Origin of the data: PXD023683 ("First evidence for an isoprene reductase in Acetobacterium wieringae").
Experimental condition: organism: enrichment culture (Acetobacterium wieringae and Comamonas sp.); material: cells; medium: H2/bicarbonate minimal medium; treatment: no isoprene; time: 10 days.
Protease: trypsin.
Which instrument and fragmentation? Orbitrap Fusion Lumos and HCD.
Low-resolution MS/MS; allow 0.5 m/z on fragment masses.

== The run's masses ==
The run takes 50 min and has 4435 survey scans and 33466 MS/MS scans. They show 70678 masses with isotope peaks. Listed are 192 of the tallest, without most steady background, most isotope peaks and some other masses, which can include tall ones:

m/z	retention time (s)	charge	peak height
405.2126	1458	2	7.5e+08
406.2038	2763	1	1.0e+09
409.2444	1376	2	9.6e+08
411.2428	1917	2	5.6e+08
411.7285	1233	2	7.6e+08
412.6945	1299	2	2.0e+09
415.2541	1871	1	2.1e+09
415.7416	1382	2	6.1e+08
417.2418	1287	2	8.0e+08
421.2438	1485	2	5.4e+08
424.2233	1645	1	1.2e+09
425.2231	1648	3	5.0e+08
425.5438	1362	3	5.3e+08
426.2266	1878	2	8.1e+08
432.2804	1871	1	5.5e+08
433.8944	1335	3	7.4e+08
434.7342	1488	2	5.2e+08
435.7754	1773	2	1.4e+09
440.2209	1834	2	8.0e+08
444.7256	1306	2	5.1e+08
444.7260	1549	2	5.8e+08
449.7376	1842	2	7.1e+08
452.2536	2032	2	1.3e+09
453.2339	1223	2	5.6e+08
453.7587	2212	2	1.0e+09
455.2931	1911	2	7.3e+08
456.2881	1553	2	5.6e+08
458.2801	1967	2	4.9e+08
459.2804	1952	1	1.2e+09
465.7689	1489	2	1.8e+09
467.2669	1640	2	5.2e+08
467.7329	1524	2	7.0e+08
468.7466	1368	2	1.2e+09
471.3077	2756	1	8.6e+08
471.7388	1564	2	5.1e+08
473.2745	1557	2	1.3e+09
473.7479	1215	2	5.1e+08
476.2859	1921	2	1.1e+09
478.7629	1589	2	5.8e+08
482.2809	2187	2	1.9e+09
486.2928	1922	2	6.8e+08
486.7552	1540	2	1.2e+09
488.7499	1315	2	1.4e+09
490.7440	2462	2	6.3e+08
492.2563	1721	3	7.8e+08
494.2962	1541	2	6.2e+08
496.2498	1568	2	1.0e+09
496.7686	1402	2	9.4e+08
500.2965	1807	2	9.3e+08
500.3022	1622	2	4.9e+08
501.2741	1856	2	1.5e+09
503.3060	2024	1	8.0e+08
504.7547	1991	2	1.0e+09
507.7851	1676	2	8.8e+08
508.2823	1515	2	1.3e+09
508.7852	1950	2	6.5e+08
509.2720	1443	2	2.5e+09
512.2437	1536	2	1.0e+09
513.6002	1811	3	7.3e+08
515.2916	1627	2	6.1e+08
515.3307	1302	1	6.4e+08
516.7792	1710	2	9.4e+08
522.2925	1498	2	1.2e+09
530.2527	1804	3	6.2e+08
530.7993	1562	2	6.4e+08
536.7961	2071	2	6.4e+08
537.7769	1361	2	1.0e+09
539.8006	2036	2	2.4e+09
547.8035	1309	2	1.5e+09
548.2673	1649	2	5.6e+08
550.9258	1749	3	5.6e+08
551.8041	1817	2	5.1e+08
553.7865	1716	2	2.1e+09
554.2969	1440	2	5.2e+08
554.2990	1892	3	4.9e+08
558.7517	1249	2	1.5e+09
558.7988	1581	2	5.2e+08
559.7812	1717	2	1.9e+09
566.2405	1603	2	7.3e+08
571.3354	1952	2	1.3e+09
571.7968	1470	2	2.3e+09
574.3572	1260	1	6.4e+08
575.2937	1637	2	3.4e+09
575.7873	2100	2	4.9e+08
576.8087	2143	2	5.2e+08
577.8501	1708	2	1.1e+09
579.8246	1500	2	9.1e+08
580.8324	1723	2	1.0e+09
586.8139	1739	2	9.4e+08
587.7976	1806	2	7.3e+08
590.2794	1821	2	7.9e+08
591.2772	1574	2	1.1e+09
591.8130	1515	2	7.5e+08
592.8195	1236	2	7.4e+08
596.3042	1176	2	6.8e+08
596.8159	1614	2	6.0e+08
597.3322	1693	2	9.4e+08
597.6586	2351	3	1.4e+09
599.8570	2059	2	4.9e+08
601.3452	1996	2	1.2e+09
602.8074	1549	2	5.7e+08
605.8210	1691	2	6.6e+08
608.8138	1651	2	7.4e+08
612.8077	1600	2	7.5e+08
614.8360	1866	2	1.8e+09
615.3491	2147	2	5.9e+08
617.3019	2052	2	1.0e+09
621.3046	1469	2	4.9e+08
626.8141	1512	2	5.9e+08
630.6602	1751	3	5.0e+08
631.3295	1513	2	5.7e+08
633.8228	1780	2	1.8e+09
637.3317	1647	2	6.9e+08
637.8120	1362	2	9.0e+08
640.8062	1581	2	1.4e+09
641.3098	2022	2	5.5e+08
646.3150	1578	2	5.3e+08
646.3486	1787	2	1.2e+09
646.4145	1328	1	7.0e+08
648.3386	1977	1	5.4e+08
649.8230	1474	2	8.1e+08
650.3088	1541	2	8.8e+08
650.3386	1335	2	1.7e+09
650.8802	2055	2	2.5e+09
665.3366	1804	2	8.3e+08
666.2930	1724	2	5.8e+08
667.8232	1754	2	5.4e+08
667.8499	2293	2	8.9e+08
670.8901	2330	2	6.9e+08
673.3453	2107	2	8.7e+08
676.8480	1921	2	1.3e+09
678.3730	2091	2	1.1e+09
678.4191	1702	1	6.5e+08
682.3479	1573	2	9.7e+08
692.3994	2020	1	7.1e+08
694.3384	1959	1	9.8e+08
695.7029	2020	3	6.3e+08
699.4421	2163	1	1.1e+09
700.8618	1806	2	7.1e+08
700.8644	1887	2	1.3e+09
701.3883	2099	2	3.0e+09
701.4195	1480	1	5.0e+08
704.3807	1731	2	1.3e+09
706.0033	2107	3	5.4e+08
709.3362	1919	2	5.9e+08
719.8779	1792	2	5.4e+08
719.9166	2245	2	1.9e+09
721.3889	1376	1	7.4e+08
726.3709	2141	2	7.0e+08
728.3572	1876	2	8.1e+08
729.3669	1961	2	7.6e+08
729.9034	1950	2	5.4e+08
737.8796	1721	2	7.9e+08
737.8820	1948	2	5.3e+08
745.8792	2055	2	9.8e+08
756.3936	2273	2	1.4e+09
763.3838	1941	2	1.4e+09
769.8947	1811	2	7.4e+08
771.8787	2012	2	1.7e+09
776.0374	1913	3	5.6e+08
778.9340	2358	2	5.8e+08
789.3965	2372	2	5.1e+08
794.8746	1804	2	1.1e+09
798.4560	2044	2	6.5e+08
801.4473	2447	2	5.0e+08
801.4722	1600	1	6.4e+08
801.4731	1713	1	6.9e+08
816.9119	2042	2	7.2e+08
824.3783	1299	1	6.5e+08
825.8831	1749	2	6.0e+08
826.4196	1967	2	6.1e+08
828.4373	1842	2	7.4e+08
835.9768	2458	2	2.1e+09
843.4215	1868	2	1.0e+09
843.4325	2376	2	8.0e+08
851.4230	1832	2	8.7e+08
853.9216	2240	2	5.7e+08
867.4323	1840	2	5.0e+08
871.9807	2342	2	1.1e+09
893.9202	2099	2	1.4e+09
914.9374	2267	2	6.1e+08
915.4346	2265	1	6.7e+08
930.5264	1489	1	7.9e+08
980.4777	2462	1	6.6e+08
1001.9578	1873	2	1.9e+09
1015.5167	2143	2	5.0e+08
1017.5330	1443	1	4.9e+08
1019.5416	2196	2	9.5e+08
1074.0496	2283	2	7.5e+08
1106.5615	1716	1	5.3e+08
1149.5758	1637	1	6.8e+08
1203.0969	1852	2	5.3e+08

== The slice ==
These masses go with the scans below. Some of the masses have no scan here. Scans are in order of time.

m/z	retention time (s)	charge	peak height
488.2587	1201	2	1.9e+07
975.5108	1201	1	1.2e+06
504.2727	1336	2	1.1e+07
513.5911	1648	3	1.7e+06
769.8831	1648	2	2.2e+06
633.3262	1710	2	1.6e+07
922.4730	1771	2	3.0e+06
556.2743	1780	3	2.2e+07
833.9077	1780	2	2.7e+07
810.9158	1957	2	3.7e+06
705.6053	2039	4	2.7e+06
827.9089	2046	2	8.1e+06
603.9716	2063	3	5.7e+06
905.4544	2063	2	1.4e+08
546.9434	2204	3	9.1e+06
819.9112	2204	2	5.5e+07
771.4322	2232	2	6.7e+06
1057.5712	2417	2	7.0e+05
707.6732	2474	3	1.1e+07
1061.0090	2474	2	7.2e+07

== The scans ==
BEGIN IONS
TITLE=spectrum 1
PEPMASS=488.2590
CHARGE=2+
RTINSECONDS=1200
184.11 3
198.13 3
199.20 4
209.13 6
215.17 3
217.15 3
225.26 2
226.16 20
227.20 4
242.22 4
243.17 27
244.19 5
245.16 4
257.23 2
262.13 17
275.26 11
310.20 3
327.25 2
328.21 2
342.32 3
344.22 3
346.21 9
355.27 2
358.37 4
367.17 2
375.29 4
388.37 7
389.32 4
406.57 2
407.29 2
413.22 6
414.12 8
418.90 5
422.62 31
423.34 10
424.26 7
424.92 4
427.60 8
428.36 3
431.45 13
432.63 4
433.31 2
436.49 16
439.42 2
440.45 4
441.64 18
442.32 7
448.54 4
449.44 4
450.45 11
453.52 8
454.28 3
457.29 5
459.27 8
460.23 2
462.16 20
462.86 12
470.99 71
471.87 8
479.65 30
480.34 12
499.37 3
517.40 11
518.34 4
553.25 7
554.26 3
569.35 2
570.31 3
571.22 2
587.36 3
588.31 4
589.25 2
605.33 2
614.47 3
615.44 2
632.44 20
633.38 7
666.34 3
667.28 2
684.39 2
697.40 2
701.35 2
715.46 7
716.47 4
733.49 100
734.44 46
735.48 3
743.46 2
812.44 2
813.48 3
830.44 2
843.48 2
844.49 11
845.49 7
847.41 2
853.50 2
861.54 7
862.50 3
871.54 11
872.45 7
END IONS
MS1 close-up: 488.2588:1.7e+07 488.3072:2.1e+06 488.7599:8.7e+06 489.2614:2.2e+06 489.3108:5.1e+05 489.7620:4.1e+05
Peak annotations:
  275.26 y2
  388.37 y3
  517.40 y4
  632.44 y5
  733.49 y6
  861.54 y7
  431.45 y7^2
  243.17 b2
  344.22 b3
  459.27 b4
  588.31 b5
  701.35 b6
  257.23 y2-H2O
  499.37 y4-H2O
  715.46 y6-H2O
  843.48 y7-H2O
  844.49 y7-NH3
  226.16 b2-NH3
  327.25 b3-NH3
  442.32 b4-NH3
  570.31 b5-H2O
  684.39 b6-NH3
  812.44 b7-NH3
  215.17 a2
  479.65 parent-H2O^2
  460.23 b4 M+1
  518.34 y4 M+1
  589.25 b5 M+1
  633.38 y5 M+1
  734.44 y6 M+1
  845.49 y7-NH3 M+1
  862.50 y7 M+1
ID: NQTDELKK - 99%

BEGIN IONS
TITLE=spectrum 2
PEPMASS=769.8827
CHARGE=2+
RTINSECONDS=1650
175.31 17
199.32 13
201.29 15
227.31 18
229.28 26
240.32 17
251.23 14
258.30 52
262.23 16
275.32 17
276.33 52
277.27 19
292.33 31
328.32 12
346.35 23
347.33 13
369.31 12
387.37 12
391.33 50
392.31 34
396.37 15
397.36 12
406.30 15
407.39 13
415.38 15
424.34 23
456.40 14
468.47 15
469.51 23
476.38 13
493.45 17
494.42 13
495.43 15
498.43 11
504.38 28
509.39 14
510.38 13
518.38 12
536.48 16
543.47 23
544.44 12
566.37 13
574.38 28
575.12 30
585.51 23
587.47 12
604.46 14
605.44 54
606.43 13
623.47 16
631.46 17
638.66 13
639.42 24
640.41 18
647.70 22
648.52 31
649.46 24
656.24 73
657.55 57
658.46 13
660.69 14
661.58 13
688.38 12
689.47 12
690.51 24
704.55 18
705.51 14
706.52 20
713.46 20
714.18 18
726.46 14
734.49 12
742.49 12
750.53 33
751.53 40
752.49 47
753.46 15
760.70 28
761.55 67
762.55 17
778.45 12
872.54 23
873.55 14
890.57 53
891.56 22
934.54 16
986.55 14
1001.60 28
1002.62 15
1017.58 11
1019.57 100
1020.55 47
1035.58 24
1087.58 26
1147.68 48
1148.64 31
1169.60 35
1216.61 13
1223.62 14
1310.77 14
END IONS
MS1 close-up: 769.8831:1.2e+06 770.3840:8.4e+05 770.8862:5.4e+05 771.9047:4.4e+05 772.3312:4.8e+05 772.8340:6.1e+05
Peak annotations:
  276.33 y2
  391.33 y3
  504.38 y4
  605.44 y5
  704.55 y6
  761.55 y7
  890.57 y8
  1019.57 y9
  1147.68 y10
  574.38 y10^2
  1310.77 y11
  656.24 y11^2
  713.46 y12^2
  229.28 b2
  649.46 b5
  778.45 b6
  934.54 b8
  1035.58 b9
  258.30 y2-H2O
  587.47 y5-H2O
  872.54 y8-H2O
  1001.60 y9-H2O
  631.46 b5-H2O
  1017.58 b9-H2O
  201.29 a2
  606.43 y5 M+1
  762.55 y7 M+1
  891.56 y8 M+1
  1020.55 y9 M+1
ID: IDYKEEGVTIDEK - 99%

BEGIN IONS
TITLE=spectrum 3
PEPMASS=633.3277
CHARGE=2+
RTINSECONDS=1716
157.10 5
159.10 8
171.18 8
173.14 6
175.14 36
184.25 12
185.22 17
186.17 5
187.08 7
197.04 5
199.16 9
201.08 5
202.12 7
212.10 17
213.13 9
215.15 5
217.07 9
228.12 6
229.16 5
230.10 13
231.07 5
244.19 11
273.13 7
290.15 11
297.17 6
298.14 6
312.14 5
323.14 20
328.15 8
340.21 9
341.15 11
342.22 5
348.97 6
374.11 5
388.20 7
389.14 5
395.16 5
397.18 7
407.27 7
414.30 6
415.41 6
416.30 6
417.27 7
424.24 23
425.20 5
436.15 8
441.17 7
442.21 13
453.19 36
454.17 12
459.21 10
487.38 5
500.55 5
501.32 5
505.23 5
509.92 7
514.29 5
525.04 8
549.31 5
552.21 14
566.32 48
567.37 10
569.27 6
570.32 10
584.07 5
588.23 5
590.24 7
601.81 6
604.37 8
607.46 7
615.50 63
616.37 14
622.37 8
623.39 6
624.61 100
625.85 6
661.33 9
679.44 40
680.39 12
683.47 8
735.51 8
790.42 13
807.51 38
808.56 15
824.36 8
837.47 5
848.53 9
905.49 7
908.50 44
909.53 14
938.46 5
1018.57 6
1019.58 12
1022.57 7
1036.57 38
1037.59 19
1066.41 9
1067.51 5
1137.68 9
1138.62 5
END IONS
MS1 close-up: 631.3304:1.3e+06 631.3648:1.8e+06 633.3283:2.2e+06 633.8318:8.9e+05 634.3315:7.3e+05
Peak annotations:
  175.14 y1
  290.15 y2
  453.19 y3
  566.32 y4
  679.44 y5
  807.51 y6
  908.50 y7
  1036.57 y8
  1137.68 y9
  230.10 b2
  459.21 b4
  157.10 y1-H2O
  273.13 y2-NH3
  436.15 y3-NH3
  549.31 y4-NH3
  790.42 y6-NH3
  1018.57 y8-H2O
  1019.58 y8-NH3
  212.10 b2-H2O
  340.21 b3-H2O
  341.15 b3-NH3
  441.17 b4-H2O
  442.21 b4-NH3
  569.27 b5-H2O
  570.32 b5-NH3
  202.12 a2
  624.61 parent-H2O^2
  454.17 y3 M+1
  567.37 y4 M+1
  680.39 y5 M+1
  808.56 y6 M+1
  909.53 y7 M+1
  1037.59 y8 M+1
  1138.62 y9 M+1
ID: QTQTQLLYDR - 99%

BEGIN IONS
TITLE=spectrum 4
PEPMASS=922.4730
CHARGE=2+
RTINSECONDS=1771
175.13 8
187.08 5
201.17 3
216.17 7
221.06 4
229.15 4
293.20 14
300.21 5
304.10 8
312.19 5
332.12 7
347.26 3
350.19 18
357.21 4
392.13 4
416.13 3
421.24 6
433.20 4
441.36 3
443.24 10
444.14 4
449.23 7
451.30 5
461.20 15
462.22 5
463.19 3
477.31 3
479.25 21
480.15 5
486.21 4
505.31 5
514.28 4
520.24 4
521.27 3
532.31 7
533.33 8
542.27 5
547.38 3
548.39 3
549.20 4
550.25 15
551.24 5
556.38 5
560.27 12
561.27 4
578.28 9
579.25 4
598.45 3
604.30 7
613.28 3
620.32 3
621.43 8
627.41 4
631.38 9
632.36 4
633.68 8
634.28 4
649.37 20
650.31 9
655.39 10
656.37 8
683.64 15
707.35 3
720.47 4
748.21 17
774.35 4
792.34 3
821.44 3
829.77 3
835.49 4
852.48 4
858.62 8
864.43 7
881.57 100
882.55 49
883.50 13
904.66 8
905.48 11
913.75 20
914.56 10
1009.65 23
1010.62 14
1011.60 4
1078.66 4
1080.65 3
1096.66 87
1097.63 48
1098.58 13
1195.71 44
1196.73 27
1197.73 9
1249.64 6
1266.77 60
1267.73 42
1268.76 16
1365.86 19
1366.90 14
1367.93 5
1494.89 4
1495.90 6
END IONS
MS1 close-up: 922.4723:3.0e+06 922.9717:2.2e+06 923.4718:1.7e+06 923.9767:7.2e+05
Peak annotations:
  175.13 y1
  312.19 y2
  443.24 y3
  556.38 y4
  655.39 y5
  881.57 y7
  1009.65 y8
  505.31 y8^2
  1096.66 y9
  1195.71 y10
  598.45 y10^2
  1266.77 y11
  1365.86 y12
  683.64 y12^2
  1494.89 y13
  748.21 y13^2
  187.08 b2
  350.19 b3
  479.25 b4
  578.28 b5
  649.37 b6
  835.49 b8
  864.43 y7-NH3
  1078.66 y9-H2O
  1249.64 y11-NH3
  332.12 b3-H2O
  461.20 b4-H2O
  560.27 b5-H2O
  631.38 b6-H2O
  451.30 a4
  550.25 a5
  621.43 a6
  720.47 a7
  913.75 parent-H2O^2
  444.14 y3 M+1
  480.15 b4 M+1
  579.25 b5 M+1
  650.31 b6 M+1
  882.55 y7 M+1
  1010.62 y8 M+1
  1097.63 y9 M+1
  1196.73 y10 M+1
  1267.73 y11 M+1
  1366.90 y12 M+1
ID: EGYEVAVSKPEVIMHR - 99%

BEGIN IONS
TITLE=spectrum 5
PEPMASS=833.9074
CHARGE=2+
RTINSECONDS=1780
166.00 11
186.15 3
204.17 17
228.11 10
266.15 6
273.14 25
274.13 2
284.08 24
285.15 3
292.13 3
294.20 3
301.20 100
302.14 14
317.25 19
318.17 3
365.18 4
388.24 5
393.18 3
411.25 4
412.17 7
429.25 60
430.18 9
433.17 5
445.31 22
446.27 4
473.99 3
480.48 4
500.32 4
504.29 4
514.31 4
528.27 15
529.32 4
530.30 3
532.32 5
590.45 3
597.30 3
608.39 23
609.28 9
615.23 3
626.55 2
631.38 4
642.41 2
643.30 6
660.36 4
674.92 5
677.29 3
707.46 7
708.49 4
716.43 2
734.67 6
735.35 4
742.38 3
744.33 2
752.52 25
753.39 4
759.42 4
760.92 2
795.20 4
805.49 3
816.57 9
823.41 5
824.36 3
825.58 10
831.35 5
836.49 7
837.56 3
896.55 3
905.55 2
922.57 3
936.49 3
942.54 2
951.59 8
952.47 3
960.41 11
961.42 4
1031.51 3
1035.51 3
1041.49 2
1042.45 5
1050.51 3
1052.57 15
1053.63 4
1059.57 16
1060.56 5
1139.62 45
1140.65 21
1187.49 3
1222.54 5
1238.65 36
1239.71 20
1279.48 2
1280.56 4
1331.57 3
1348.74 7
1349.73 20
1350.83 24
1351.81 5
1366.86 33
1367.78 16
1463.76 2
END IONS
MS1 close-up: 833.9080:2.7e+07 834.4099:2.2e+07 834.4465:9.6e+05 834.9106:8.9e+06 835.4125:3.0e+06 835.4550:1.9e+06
Peak annotations:
  204.17 y2
  317.25 y3
  388.24 y4
  445.31 y5
  608.39 y6
  707.46 y7
  836.49 y8
  951.59 y9
  1052.57 y10
  1139.62 y11
  1238.65 y12
  1366.86 y13
  752.52 y14^2
  301.20 b2
  429.25 b3
  528.27 b4
  716.43 b6
  831.35 b7
  960.41 b8
  1059.57 b9
  1222.54 b10
  1350.83 b12
  1463.76 b13
  186.15 y2-H2O
  590.45 y6-H2O
  1035.51 y10-NH3
  1348.74 y13-H2O
  1349.73 y13-NH3
  411.25 b3-H2O
  412.17 b3-NH3
  597.30 b5-H2O
  942.54 b8-H2O
  1041.49 b9-H2O
  1042.45 b9-NH3
  273.14 a2
  500.32 a4
  1031.51 a9
  430.18 b3 M+1
  446.27 y5 M+1
  529.32 b4 M+1
  609.28 y6 M+1
  708.49 y7 M+1
  837.56 y8 M+1
  952.47 y9 M+1
  961.42 b8 M+1
  1053.63 y10 M+1
  1060.56 b9 M+1
  1140.65 y11 M+1
  1239.71 y12 M+1
  1351.81 b12 M+1
  1367.78 y13 M+1
ID: YHQVSTDEVYGALGK - 99%

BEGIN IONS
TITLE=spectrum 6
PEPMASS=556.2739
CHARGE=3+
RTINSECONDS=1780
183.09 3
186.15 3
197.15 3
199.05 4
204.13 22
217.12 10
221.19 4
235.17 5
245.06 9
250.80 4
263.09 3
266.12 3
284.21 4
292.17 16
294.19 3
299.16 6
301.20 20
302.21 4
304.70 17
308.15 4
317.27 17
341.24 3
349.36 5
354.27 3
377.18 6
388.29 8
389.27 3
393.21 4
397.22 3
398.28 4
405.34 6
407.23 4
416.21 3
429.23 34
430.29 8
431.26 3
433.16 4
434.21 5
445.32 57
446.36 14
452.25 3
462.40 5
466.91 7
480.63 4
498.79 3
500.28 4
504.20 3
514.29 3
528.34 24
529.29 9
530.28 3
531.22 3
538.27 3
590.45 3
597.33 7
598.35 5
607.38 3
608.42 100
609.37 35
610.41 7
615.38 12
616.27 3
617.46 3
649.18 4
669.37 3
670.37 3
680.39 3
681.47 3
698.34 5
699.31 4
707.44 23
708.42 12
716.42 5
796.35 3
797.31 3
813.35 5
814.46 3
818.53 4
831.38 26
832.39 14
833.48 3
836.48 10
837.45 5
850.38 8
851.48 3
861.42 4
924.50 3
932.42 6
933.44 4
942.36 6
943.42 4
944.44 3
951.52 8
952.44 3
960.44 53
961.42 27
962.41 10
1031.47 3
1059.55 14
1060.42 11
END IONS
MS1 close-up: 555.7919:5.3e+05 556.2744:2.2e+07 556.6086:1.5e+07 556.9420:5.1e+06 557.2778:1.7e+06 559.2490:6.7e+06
Same neutral mass as scan 5, at another charge and at about the same time. Recurring here: scan 5's y2, y3, y4, y5, y6, y7, y8 and y9.
Peak annotations:
  204.13 y2
  317.27 y3
  388.29 y4
  445.32 y5
  608.42 y6
  304.70 y6^2
  707.44 y7
  354.27 y7^2
  836.48 y8
  951.52 y9
  301.20 b2
  429.23 b3
  528.34 b4
  615.38 b5
  716.42 b6
  831.38 b7
  960.44 b8
  1059.55 b9
  597.33 b5-H2O
  698.34 b6-H2O
  430.29 b3 M+1
  446.36 y5 M+1
  529.29 b4 M+1
  609.37 y6 M+1
  616.27 b5 M+1
  708.42 y7 M+1
  832.39 b7 M+1
  837.45 y8 M+1
  952.44 y9 M+1
  961.42 b8 M+1
  1060.42 b9 M+1
ID: YHQVSTDEVYGALGK - 99%

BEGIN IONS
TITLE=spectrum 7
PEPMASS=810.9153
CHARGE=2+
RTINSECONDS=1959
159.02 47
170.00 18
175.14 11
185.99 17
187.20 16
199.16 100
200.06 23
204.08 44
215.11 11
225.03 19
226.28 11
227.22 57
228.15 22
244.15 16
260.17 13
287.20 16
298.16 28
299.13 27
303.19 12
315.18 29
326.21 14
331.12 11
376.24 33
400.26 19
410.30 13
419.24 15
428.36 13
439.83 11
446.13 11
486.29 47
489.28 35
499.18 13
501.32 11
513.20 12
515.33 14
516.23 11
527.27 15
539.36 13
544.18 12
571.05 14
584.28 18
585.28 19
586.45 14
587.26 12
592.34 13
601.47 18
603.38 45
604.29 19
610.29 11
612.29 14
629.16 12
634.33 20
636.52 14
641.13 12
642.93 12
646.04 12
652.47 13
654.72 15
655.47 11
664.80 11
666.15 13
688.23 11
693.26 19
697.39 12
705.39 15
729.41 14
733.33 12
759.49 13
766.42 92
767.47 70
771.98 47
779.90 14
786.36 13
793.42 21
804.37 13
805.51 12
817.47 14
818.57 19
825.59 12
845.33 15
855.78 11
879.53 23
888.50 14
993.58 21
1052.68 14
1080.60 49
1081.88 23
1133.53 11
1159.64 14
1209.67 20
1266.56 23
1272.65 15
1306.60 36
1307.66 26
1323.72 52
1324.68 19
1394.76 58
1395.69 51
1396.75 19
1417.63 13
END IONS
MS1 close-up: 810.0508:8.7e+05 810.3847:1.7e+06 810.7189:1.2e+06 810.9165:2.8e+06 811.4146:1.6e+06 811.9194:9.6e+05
Peak annotations:
  204.08 y2
  376.24 y4
  489.28 y5
  603.38 y6
  766.42 y7
  879.53 y8
  993.58 y9
  1080.60 y10
  1209.67 y11
  1266.56 y12
  1323.72 y13
  1394.76 y14
  227.22 b2
  298.16 b3
  1306.60 y13-NH3
  610.29 b7-H2O
  199.16 a2
  604.29 y6 M+1
  1307.66 y13-NH3 M+1
  1324.68 y13 M+1
  1395.69 y14 M+1
ID: LLAGGESNIYNLGDGK - 99%

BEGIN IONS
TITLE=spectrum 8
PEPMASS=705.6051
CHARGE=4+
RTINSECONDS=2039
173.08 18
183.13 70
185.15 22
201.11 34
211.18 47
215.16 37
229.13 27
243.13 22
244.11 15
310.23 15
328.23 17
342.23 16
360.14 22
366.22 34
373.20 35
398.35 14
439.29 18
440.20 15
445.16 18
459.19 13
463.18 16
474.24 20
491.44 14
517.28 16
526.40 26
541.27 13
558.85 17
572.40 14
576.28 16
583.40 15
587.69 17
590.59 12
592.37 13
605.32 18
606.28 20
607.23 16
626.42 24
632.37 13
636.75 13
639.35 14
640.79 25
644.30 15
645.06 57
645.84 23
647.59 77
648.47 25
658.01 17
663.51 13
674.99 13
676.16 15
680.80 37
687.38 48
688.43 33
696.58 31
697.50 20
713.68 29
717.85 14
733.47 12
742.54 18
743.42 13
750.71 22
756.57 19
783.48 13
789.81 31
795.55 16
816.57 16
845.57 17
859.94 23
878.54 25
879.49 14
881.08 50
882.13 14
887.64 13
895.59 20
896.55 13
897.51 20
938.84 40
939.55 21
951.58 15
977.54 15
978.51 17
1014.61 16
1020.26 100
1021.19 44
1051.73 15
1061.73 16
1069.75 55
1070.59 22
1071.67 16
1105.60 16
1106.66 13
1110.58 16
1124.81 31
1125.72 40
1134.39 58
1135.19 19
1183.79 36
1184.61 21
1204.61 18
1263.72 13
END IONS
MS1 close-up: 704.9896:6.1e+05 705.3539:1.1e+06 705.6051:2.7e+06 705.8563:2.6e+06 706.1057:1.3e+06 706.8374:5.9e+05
Peak annotations:
  373.20 y3
  474.24 y4
  605.32 y5
  742.54 y6
  1105.60 y9
  1204.61 y10
  845.57 y14^2
  881.08 y15^2
  938.84 y16^2
  1020.26 y17^2
  1069.75 y18^2
  1134.39 y19^2
  1183.79 y20^2
  789.81 y20^3
  243.13 b2
  215.16 a2
  1106.66 y9 M+1
ID: LEPIVEVYDANNEKVTYVHMTPEK selected as M+1 - 98%

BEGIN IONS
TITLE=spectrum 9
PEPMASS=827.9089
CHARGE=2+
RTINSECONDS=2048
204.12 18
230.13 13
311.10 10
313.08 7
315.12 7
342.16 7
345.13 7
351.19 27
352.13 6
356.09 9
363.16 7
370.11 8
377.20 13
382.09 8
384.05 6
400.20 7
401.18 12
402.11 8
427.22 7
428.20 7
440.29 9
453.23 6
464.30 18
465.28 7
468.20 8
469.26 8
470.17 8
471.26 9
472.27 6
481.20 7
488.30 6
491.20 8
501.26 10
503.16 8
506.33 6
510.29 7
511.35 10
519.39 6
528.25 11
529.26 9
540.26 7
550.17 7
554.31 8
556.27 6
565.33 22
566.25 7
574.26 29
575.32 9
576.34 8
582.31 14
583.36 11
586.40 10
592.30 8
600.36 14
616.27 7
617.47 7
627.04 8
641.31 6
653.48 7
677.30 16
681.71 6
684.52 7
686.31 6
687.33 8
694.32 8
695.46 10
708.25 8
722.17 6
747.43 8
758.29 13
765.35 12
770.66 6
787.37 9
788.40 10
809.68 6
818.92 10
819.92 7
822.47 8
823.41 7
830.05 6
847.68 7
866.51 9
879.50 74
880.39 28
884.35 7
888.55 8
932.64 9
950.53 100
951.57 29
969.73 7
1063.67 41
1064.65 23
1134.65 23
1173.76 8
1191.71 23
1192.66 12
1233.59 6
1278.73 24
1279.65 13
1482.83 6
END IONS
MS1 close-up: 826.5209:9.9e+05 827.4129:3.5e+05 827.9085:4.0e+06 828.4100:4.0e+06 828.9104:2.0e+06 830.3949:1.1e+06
Peak annotations:
  204.12 y2
  351.19 y3
  565.33 y5
  694.32 y6
  765.35 y7
  822.47 y8
  879.50 y9
  440.29 y9^2
  950.53 y10
  1063.67 y11
  1134.65 y12
  1191.71 y13
  1278.73 y14
  1482.83 y16
  230.13 b3
  377.20 b4
  592.30 b7
  747.43 y7-H2O
  503.16 b6-H2O
  574.26 b7-H2O
  687.33 b8-H2O
  758.29 b9-H2O
  464.30 y4 or b5
  677.30 a8 or y6-NH3
  818.92 parent-H2O^2
  352.13 y3 M+1
  566.25 y5 M+1
  575.32 b7-H2O M+1
  880.39 y9 M+1
  951.57 y10 M+1
  1064.65 y11 M+1
  1192.66 y13 M+1
  1279.65 y14 M+1
ID: TAGM(+15.99)SGAIAGGAETLFGK - 99%

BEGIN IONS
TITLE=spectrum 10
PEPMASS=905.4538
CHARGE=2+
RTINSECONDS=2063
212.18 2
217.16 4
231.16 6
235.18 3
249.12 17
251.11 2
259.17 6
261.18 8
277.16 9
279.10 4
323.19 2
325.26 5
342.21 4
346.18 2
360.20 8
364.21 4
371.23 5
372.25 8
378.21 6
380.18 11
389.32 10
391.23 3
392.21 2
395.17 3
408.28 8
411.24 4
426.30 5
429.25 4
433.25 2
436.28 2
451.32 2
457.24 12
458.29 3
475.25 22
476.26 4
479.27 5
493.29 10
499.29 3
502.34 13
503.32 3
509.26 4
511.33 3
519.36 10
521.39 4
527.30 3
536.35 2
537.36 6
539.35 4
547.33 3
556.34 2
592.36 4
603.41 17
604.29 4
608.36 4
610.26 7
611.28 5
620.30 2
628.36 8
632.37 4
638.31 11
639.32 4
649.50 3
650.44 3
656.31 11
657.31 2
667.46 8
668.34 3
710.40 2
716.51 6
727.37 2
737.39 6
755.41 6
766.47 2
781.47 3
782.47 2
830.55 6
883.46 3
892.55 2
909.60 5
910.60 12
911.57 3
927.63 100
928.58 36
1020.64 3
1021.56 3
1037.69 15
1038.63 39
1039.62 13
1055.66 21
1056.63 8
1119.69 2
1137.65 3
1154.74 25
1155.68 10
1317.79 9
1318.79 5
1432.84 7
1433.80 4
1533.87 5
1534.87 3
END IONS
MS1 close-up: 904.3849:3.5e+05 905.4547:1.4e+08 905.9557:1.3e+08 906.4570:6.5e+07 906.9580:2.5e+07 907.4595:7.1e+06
Peak annotations:
  261.18 y2
  389.32 y3
  502.34 y4
  603.41 y5
  716.51 y6
  830.55 y7
  927.63 y8
  1055.66 y9
  1154.74 y10
  1317.79 y11
  1432.84 y12
  1533.87 y13
  277.16 b2
  378.21 b3
  493.29 b4
  656.31 b5
  755.41 b6
  883.46 b7
  371.23 y3-H2O
  372.25 y3-NH3
  909.60 y8-H2O
  910.60 y8-NH3
  1037.69 y9-H2O
  1038.63 y9-NH3
  519.36 y9-H2O^2
  1137.65 y10-NH3
  259.17 b2-H2O
  360.20 b3-H2O
  475.25 b4-H2O
  638.31 b5-H2O
  737.39 b6-H2O
  249.12 a2
  628.36 a5
  727.37 a6
  503.32 y4 M+1
  604.29 y5 M+1
  657.31 b5 M+1
  911.57 y8-NH3 M+1
  928.58 y8 M+1
  1039.62 y9-NH3 M+1
  1056.63 y9 M+1
  1155.68 y10 M+1
  1318.79 y11 M+1
  1433.80 y12 M+1
  1534.87 y13 M+1
ID: EFTDYVQPNLTLQNK - 99%

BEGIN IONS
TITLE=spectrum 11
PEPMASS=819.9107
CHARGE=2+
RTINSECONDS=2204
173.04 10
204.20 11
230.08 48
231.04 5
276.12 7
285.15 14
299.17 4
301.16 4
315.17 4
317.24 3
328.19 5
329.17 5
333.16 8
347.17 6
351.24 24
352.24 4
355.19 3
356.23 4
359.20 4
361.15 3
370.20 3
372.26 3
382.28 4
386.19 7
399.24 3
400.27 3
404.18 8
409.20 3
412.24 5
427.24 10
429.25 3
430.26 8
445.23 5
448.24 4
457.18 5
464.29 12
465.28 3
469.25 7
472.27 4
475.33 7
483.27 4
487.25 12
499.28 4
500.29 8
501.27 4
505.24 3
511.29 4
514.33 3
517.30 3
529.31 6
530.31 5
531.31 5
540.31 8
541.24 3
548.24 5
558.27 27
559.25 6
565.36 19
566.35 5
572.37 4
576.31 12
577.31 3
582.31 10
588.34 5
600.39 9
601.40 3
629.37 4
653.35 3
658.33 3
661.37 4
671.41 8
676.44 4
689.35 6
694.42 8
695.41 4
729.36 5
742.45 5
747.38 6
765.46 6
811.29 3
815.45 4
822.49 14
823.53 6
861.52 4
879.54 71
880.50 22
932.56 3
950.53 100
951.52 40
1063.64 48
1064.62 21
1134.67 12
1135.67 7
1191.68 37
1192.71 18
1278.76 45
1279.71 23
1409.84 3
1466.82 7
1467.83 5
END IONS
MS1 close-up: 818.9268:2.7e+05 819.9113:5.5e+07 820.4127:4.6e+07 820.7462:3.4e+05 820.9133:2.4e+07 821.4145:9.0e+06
Relative to scan 9, the neutral mass is about 16.00 Da lighter. Recurring here: that scan's y7, y8, y9, y10, y11, y12, y13 and y14. Shifted by that mass: that scan's b4 to 361.15, b7 to 576.31, y16 to 1466.82.
Peak annotations:
  204.20 y2
  351.24 y3
  464.29 y4
  565.36 y5
  694.42 y6
  765.46 y7
  822.49 y8
  879.54 y9
  950.53 y10
  1063.64 y11
  1134.67 y12
  1191.68 y13
  1278.76 y14
  1409.84 y15
  1466.82 y16
  173.04 b2
  230.08 b3
  361.15 b4
  448.24 b5
  505.24 b6
  576.31 b7
  689.35 b8
  676.44 y6-H2O
  861.52 y9-H2O
  932.56 y10-H2O
  430.26 b5-H2O
  487.25 b6-H2O
  558.27 b7-H2O
  671.41 b8-H2O
  742.45 b9-H2O
  661.37 a8
  352.24 y3 M+1
  465.28 y4 M+1
  559.25 b7-H2O M+1
  566.35 y5 M+1
  577.31 b7 M+1
  695.41 y6 M+1
  823.53 y8 M+1
  880.50 y9 M+1
  951.52 y10 M+1
  1064.62 y11 M+1
  1135.67 y12 M+1
  1192.71 y13 M+1
  1279.71 y14 M+1
  1467.83 y16 M+1
ID: TAGMSGAIAGGAETLFGK - 99%

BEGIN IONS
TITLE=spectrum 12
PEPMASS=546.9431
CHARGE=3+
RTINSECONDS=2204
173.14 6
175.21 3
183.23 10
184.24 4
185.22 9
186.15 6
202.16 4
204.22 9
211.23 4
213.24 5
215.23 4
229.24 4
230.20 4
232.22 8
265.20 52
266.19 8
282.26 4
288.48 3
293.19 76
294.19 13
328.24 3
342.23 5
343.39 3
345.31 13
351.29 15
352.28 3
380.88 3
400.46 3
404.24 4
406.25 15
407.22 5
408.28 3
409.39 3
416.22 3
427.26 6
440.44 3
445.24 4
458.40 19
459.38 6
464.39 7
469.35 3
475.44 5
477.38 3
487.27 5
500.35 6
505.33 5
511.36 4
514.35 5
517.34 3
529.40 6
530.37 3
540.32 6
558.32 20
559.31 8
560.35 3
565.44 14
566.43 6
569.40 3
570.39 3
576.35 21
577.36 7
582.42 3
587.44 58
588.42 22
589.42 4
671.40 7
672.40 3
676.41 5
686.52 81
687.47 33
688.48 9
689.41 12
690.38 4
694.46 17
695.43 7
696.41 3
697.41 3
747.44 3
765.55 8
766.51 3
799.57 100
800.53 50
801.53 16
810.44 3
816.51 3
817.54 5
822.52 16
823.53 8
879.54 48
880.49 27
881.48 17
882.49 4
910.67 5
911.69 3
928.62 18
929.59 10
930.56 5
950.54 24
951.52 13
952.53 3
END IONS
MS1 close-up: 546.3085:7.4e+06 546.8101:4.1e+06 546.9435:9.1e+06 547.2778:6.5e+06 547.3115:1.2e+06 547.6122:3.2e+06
Same neutral mass as scan 11, in a different charge state and at about the same time. Recurring here: scan 11's y3, y4, y5, y6, y7, y8, y9 and y10.
Peak annotations:
  204.22 y2
  351.29 y3
  464.39 y4
  565.44 y5
  694.46 y6
  765.55 y7
  822.52 y8
  879.54 y9
  950.54 y10
  173.14 b2
  230.20 b3
  505.33 b6
  576.35 b7
  689.41 b8
  345.31 b8^2
  817.54 b10
  676.41 y6-H2O
  587.44 y13-H2O^2
  487.27 b6-H2O
  558.32 b7-H2O
  671.40 b8-H2O
  202.16 a3
  352.28 y3 M+1
  559.31 b7-H2O M+1
  566.43 y5 M+1
  577.36 b7 M+1
  672.40 b8-H2O M+1
  690.38 b8 M+1
  695.43 y6 M+1
  766.51 y7 M+1
  823.53 y8 M+1
  880.49 y9 M+1
  951.52 y10 M+1
ID: TAGMSGAIAGGAETLFGK - 99%

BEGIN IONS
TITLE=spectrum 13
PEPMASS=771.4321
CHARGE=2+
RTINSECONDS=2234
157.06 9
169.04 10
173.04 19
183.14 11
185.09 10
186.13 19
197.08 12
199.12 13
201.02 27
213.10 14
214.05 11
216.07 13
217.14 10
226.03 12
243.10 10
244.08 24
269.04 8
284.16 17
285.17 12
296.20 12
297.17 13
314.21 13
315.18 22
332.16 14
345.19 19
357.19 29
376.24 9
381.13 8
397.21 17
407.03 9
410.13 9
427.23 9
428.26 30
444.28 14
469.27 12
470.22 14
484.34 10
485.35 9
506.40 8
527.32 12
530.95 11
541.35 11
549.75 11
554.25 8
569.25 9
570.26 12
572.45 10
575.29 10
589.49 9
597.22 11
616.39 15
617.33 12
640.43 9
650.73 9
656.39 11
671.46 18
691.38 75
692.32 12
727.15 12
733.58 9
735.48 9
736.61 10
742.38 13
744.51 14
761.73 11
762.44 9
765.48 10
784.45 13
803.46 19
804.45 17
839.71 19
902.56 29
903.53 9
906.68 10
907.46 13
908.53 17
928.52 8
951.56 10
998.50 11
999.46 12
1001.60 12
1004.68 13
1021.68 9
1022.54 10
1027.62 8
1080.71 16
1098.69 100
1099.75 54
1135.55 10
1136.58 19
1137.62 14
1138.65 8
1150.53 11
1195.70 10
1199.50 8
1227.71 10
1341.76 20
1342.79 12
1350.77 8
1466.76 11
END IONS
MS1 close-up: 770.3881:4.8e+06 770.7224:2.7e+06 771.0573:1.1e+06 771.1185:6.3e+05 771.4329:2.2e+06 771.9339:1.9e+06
Peak annotations:
  357.19 y3
  428.26 y4
  527.32 y5
  656.39 y6
  803.46 y7
  902.56 y8
  1001.60 y9
  1098.69 y10
  1227.71 y11
  1341.76 y12
  671.46 y12^2
  201.02 b2
  315.18 b3
  444.28 b4
  541.35 b5
  640.43 b6
  183.14 b2-H2O
  297.17 b3-H2O
  427.23 b4-NH3
  998.50 b9-NH3
  762.44 parent-H2O^2
  903.53 y8 M+1
  1099.75 y10 M+1
  1342.79 y12 M+1
ID: VTNEPVVFEVAPIK - 99%

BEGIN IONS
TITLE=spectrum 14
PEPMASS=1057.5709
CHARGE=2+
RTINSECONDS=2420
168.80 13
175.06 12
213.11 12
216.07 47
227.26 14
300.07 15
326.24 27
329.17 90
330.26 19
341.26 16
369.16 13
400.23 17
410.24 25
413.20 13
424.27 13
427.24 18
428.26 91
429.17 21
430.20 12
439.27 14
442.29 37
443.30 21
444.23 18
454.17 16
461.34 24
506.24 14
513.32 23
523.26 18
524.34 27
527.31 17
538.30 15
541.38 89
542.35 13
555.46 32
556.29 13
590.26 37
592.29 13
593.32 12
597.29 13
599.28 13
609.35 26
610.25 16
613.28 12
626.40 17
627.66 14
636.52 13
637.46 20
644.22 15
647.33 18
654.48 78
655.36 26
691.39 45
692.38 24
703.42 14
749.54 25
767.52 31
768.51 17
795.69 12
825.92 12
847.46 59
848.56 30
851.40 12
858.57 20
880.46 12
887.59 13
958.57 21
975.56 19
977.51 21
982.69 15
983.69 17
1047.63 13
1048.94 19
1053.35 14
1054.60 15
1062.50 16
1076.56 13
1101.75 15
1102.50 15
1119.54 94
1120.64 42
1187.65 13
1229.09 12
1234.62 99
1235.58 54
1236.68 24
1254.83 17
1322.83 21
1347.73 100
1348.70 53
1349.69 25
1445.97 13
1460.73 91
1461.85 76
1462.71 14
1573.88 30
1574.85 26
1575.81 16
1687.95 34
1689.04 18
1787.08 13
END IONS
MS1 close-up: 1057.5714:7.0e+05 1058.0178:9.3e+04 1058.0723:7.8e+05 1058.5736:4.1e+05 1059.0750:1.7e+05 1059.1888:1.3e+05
Peak annotations:
  461.34 y4
  590.26 y5
  691.39 y6
  847.46 y8
  975.56 y9
  1062.50 y10
  1119.54 y11
  1234.62 y12
  1347.73 y13
  1460.73 y14
  1573.88 y15
  216.07 b2
  329.17 b3
  428.26 b4
  541.38 b5
  654.48 b6
  767.52 b7
  1102.50 y11-NH3
  410.24 b4-H2O
  524.34 b5-NH3
  636.52 b6-H2O
  637.46 b6-NH3
  749.54 b7-H2O
  400.23 a4
  513.32 a5
  626.40 a6
  429.17 b4 M+1
  542.35 b5 M+1
  655.36 b6 M+1
  692.38 y6 M+1
  768.51 b7 M+1
  848.56 y8 M+1
  1120.64 y11 M+1
  1235.58 y12 M+1
  1348.70 y13 M+1
  1461.85 y14 M+1
  1574.85 y15 M+1
ID: SQIVLILIDGSQGVTEQDAK - 99%

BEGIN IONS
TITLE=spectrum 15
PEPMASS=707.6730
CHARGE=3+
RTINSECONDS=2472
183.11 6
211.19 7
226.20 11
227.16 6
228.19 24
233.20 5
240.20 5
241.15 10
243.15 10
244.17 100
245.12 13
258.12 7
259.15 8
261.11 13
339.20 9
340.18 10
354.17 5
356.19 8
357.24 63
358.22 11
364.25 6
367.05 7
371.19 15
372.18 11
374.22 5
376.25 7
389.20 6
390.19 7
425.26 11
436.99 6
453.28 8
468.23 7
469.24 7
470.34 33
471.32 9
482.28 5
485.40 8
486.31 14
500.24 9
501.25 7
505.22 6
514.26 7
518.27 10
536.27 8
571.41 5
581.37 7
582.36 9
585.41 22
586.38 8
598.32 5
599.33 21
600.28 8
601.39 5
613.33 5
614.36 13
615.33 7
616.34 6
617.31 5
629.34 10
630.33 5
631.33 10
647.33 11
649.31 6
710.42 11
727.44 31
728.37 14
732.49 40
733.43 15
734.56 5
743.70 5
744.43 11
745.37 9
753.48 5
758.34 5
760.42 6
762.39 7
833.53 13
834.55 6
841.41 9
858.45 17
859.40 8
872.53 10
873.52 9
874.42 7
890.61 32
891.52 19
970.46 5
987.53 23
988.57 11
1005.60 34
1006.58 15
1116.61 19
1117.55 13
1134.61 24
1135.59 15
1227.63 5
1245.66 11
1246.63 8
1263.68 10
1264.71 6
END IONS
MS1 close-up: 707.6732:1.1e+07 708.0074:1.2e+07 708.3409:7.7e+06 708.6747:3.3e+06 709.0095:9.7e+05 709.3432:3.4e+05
Peak annotations:
  244.17 y2
  585.41 y5
  732.49 y6
  833.53 y7
  890.61 y8
  1005.60 y9
  1134.61 y10
  1263.68 y11
  228.19 b2
  599.33 b5
  727.44 b6
  858.45 b7
  987.53 b8
  226.20 y2-H2O
  872.53 y8-H2O
  1245.66 y11-H2O
  211.19 b2-NH3
  581.37 b5-H2O
  582.36 b5-NH3
  710.42 b6-NH3
  841.41 b7-NH3
  970.46 b8-NH3
  571.41 a5
  339.20 b3-H2O or y3-H2O
  340.18 b3-NH3 or y3-NH3
  357.24 b3 or y3
  453.28 b4-NH3 or y4-NH3
  470.34 y4 or b4
  1116.61 b9 or y10-H2O
  586.38 y5 M+1
  600.28 b5 M+1
  728.37 b6 M+1
  733.43 y6 M+1
  834.55 y7 M+1
  859.40 b7 M+1
  891.52 y8 M+1
  988.57 b8 M+1
  1006.58 y9 M+1
  1135.59 y10 M+1
  1264.71 y11 M+1
ID: LNELEQMEEDGTFDLLPK - 99%

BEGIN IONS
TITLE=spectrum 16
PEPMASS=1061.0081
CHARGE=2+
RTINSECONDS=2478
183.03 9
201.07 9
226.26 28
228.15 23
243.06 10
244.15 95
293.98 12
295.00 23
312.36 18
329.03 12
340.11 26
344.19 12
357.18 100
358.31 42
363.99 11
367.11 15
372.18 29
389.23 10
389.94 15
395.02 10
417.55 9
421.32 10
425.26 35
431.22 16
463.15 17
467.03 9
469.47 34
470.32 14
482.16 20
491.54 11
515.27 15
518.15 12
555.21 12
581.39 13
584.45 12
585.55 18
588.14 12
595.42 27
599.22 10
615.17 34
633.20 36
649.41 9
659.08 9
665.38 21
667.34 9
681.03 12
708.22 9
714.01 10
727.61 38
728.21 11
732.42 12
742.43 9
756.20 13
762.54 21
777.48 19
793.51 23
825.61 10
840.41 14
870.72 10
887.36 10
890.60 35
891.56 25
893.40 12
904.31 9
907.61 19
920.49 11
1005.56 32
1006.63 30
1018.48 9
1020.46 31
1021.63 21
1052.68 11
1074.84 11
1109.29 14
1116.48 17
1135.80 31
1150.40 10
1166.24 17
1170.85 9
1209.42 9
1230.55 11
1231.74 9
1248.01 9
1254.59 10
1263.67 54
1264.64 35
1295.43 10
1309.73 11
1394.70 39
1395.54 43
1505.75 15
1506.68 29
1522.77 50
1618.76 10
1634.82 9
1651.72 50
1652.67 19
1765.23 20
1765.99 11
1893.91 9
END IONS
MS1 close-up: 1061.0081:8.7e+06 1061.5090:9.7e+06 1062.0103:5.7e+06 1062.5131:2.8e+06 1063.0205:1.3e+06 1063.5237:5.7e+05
The same neutral mass as scan 15, at another charge and at about the same time. Recurring here: that scan's b2, b5, y2, y6, y8, y9 and y11.
Peak annotations:
  244.15 y2
  732.42 y6
  890.60 y8
  1005.56 y9
  1263.67 y11
  1394.70 y12
  1522.77 y13
  1893.91 y16
  228.15 b2
  357.18 b3
  599.22 b5
  1116.48 b9
  226.26 y2-H2O
  1505.75 y13-NH3
  340.11 b3-NH3
  581.39 b5-H2O
  840.41 b7-H2O
  470.32 b4 or y4
  1651.72 y14 or b14
  891.56 y8 M+1
  1264.64 y11 M+1
ID: LNELEQMEEDGTFDLLPK - 99%

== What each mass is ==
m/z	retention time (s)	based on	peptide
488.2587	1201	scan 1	NQTDELKK
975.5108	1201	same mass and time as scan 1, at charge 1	NQTDELKK
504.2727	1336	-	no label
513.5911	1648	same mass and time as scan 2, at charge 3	IDYKEEGVTIDEK
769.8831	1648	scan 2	IDYKEEGVTIDEK
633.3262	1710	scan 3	QTQTQLLYDR
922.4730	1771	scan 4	EGYEVAVSKPEVIMHR
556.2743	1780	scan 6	YHQVSTDEVYGALGK
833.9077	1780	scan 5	YHQVSTDEVYGALGK
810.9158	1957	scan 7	LLAGGESNIYNLGDGK
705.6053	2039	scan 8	LEPIVEVYDANNEKVTYVHMTPEK selected as M+1
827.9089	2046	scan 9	TAGM(+15.99)SGAIAGGAETLFGK
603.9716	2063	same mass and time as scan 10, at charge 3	EFTDYVQPNLTLQNK
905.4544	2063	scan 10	EFTDYVQPNLTLQNK
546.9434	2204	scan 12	TAGMSGAIAGGAETLFGK
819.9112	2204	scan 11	TAGMSGAIAGGAETLFGK
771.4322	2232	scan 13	VTNEPVVFEVAPIK
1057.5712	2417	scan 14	SQIVLILIDGSQGVTEQDAK
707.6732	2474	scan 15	LNELEQMEEDGTFDLLPK
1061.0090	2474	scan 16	LNELEQMEEDGTFDLLPK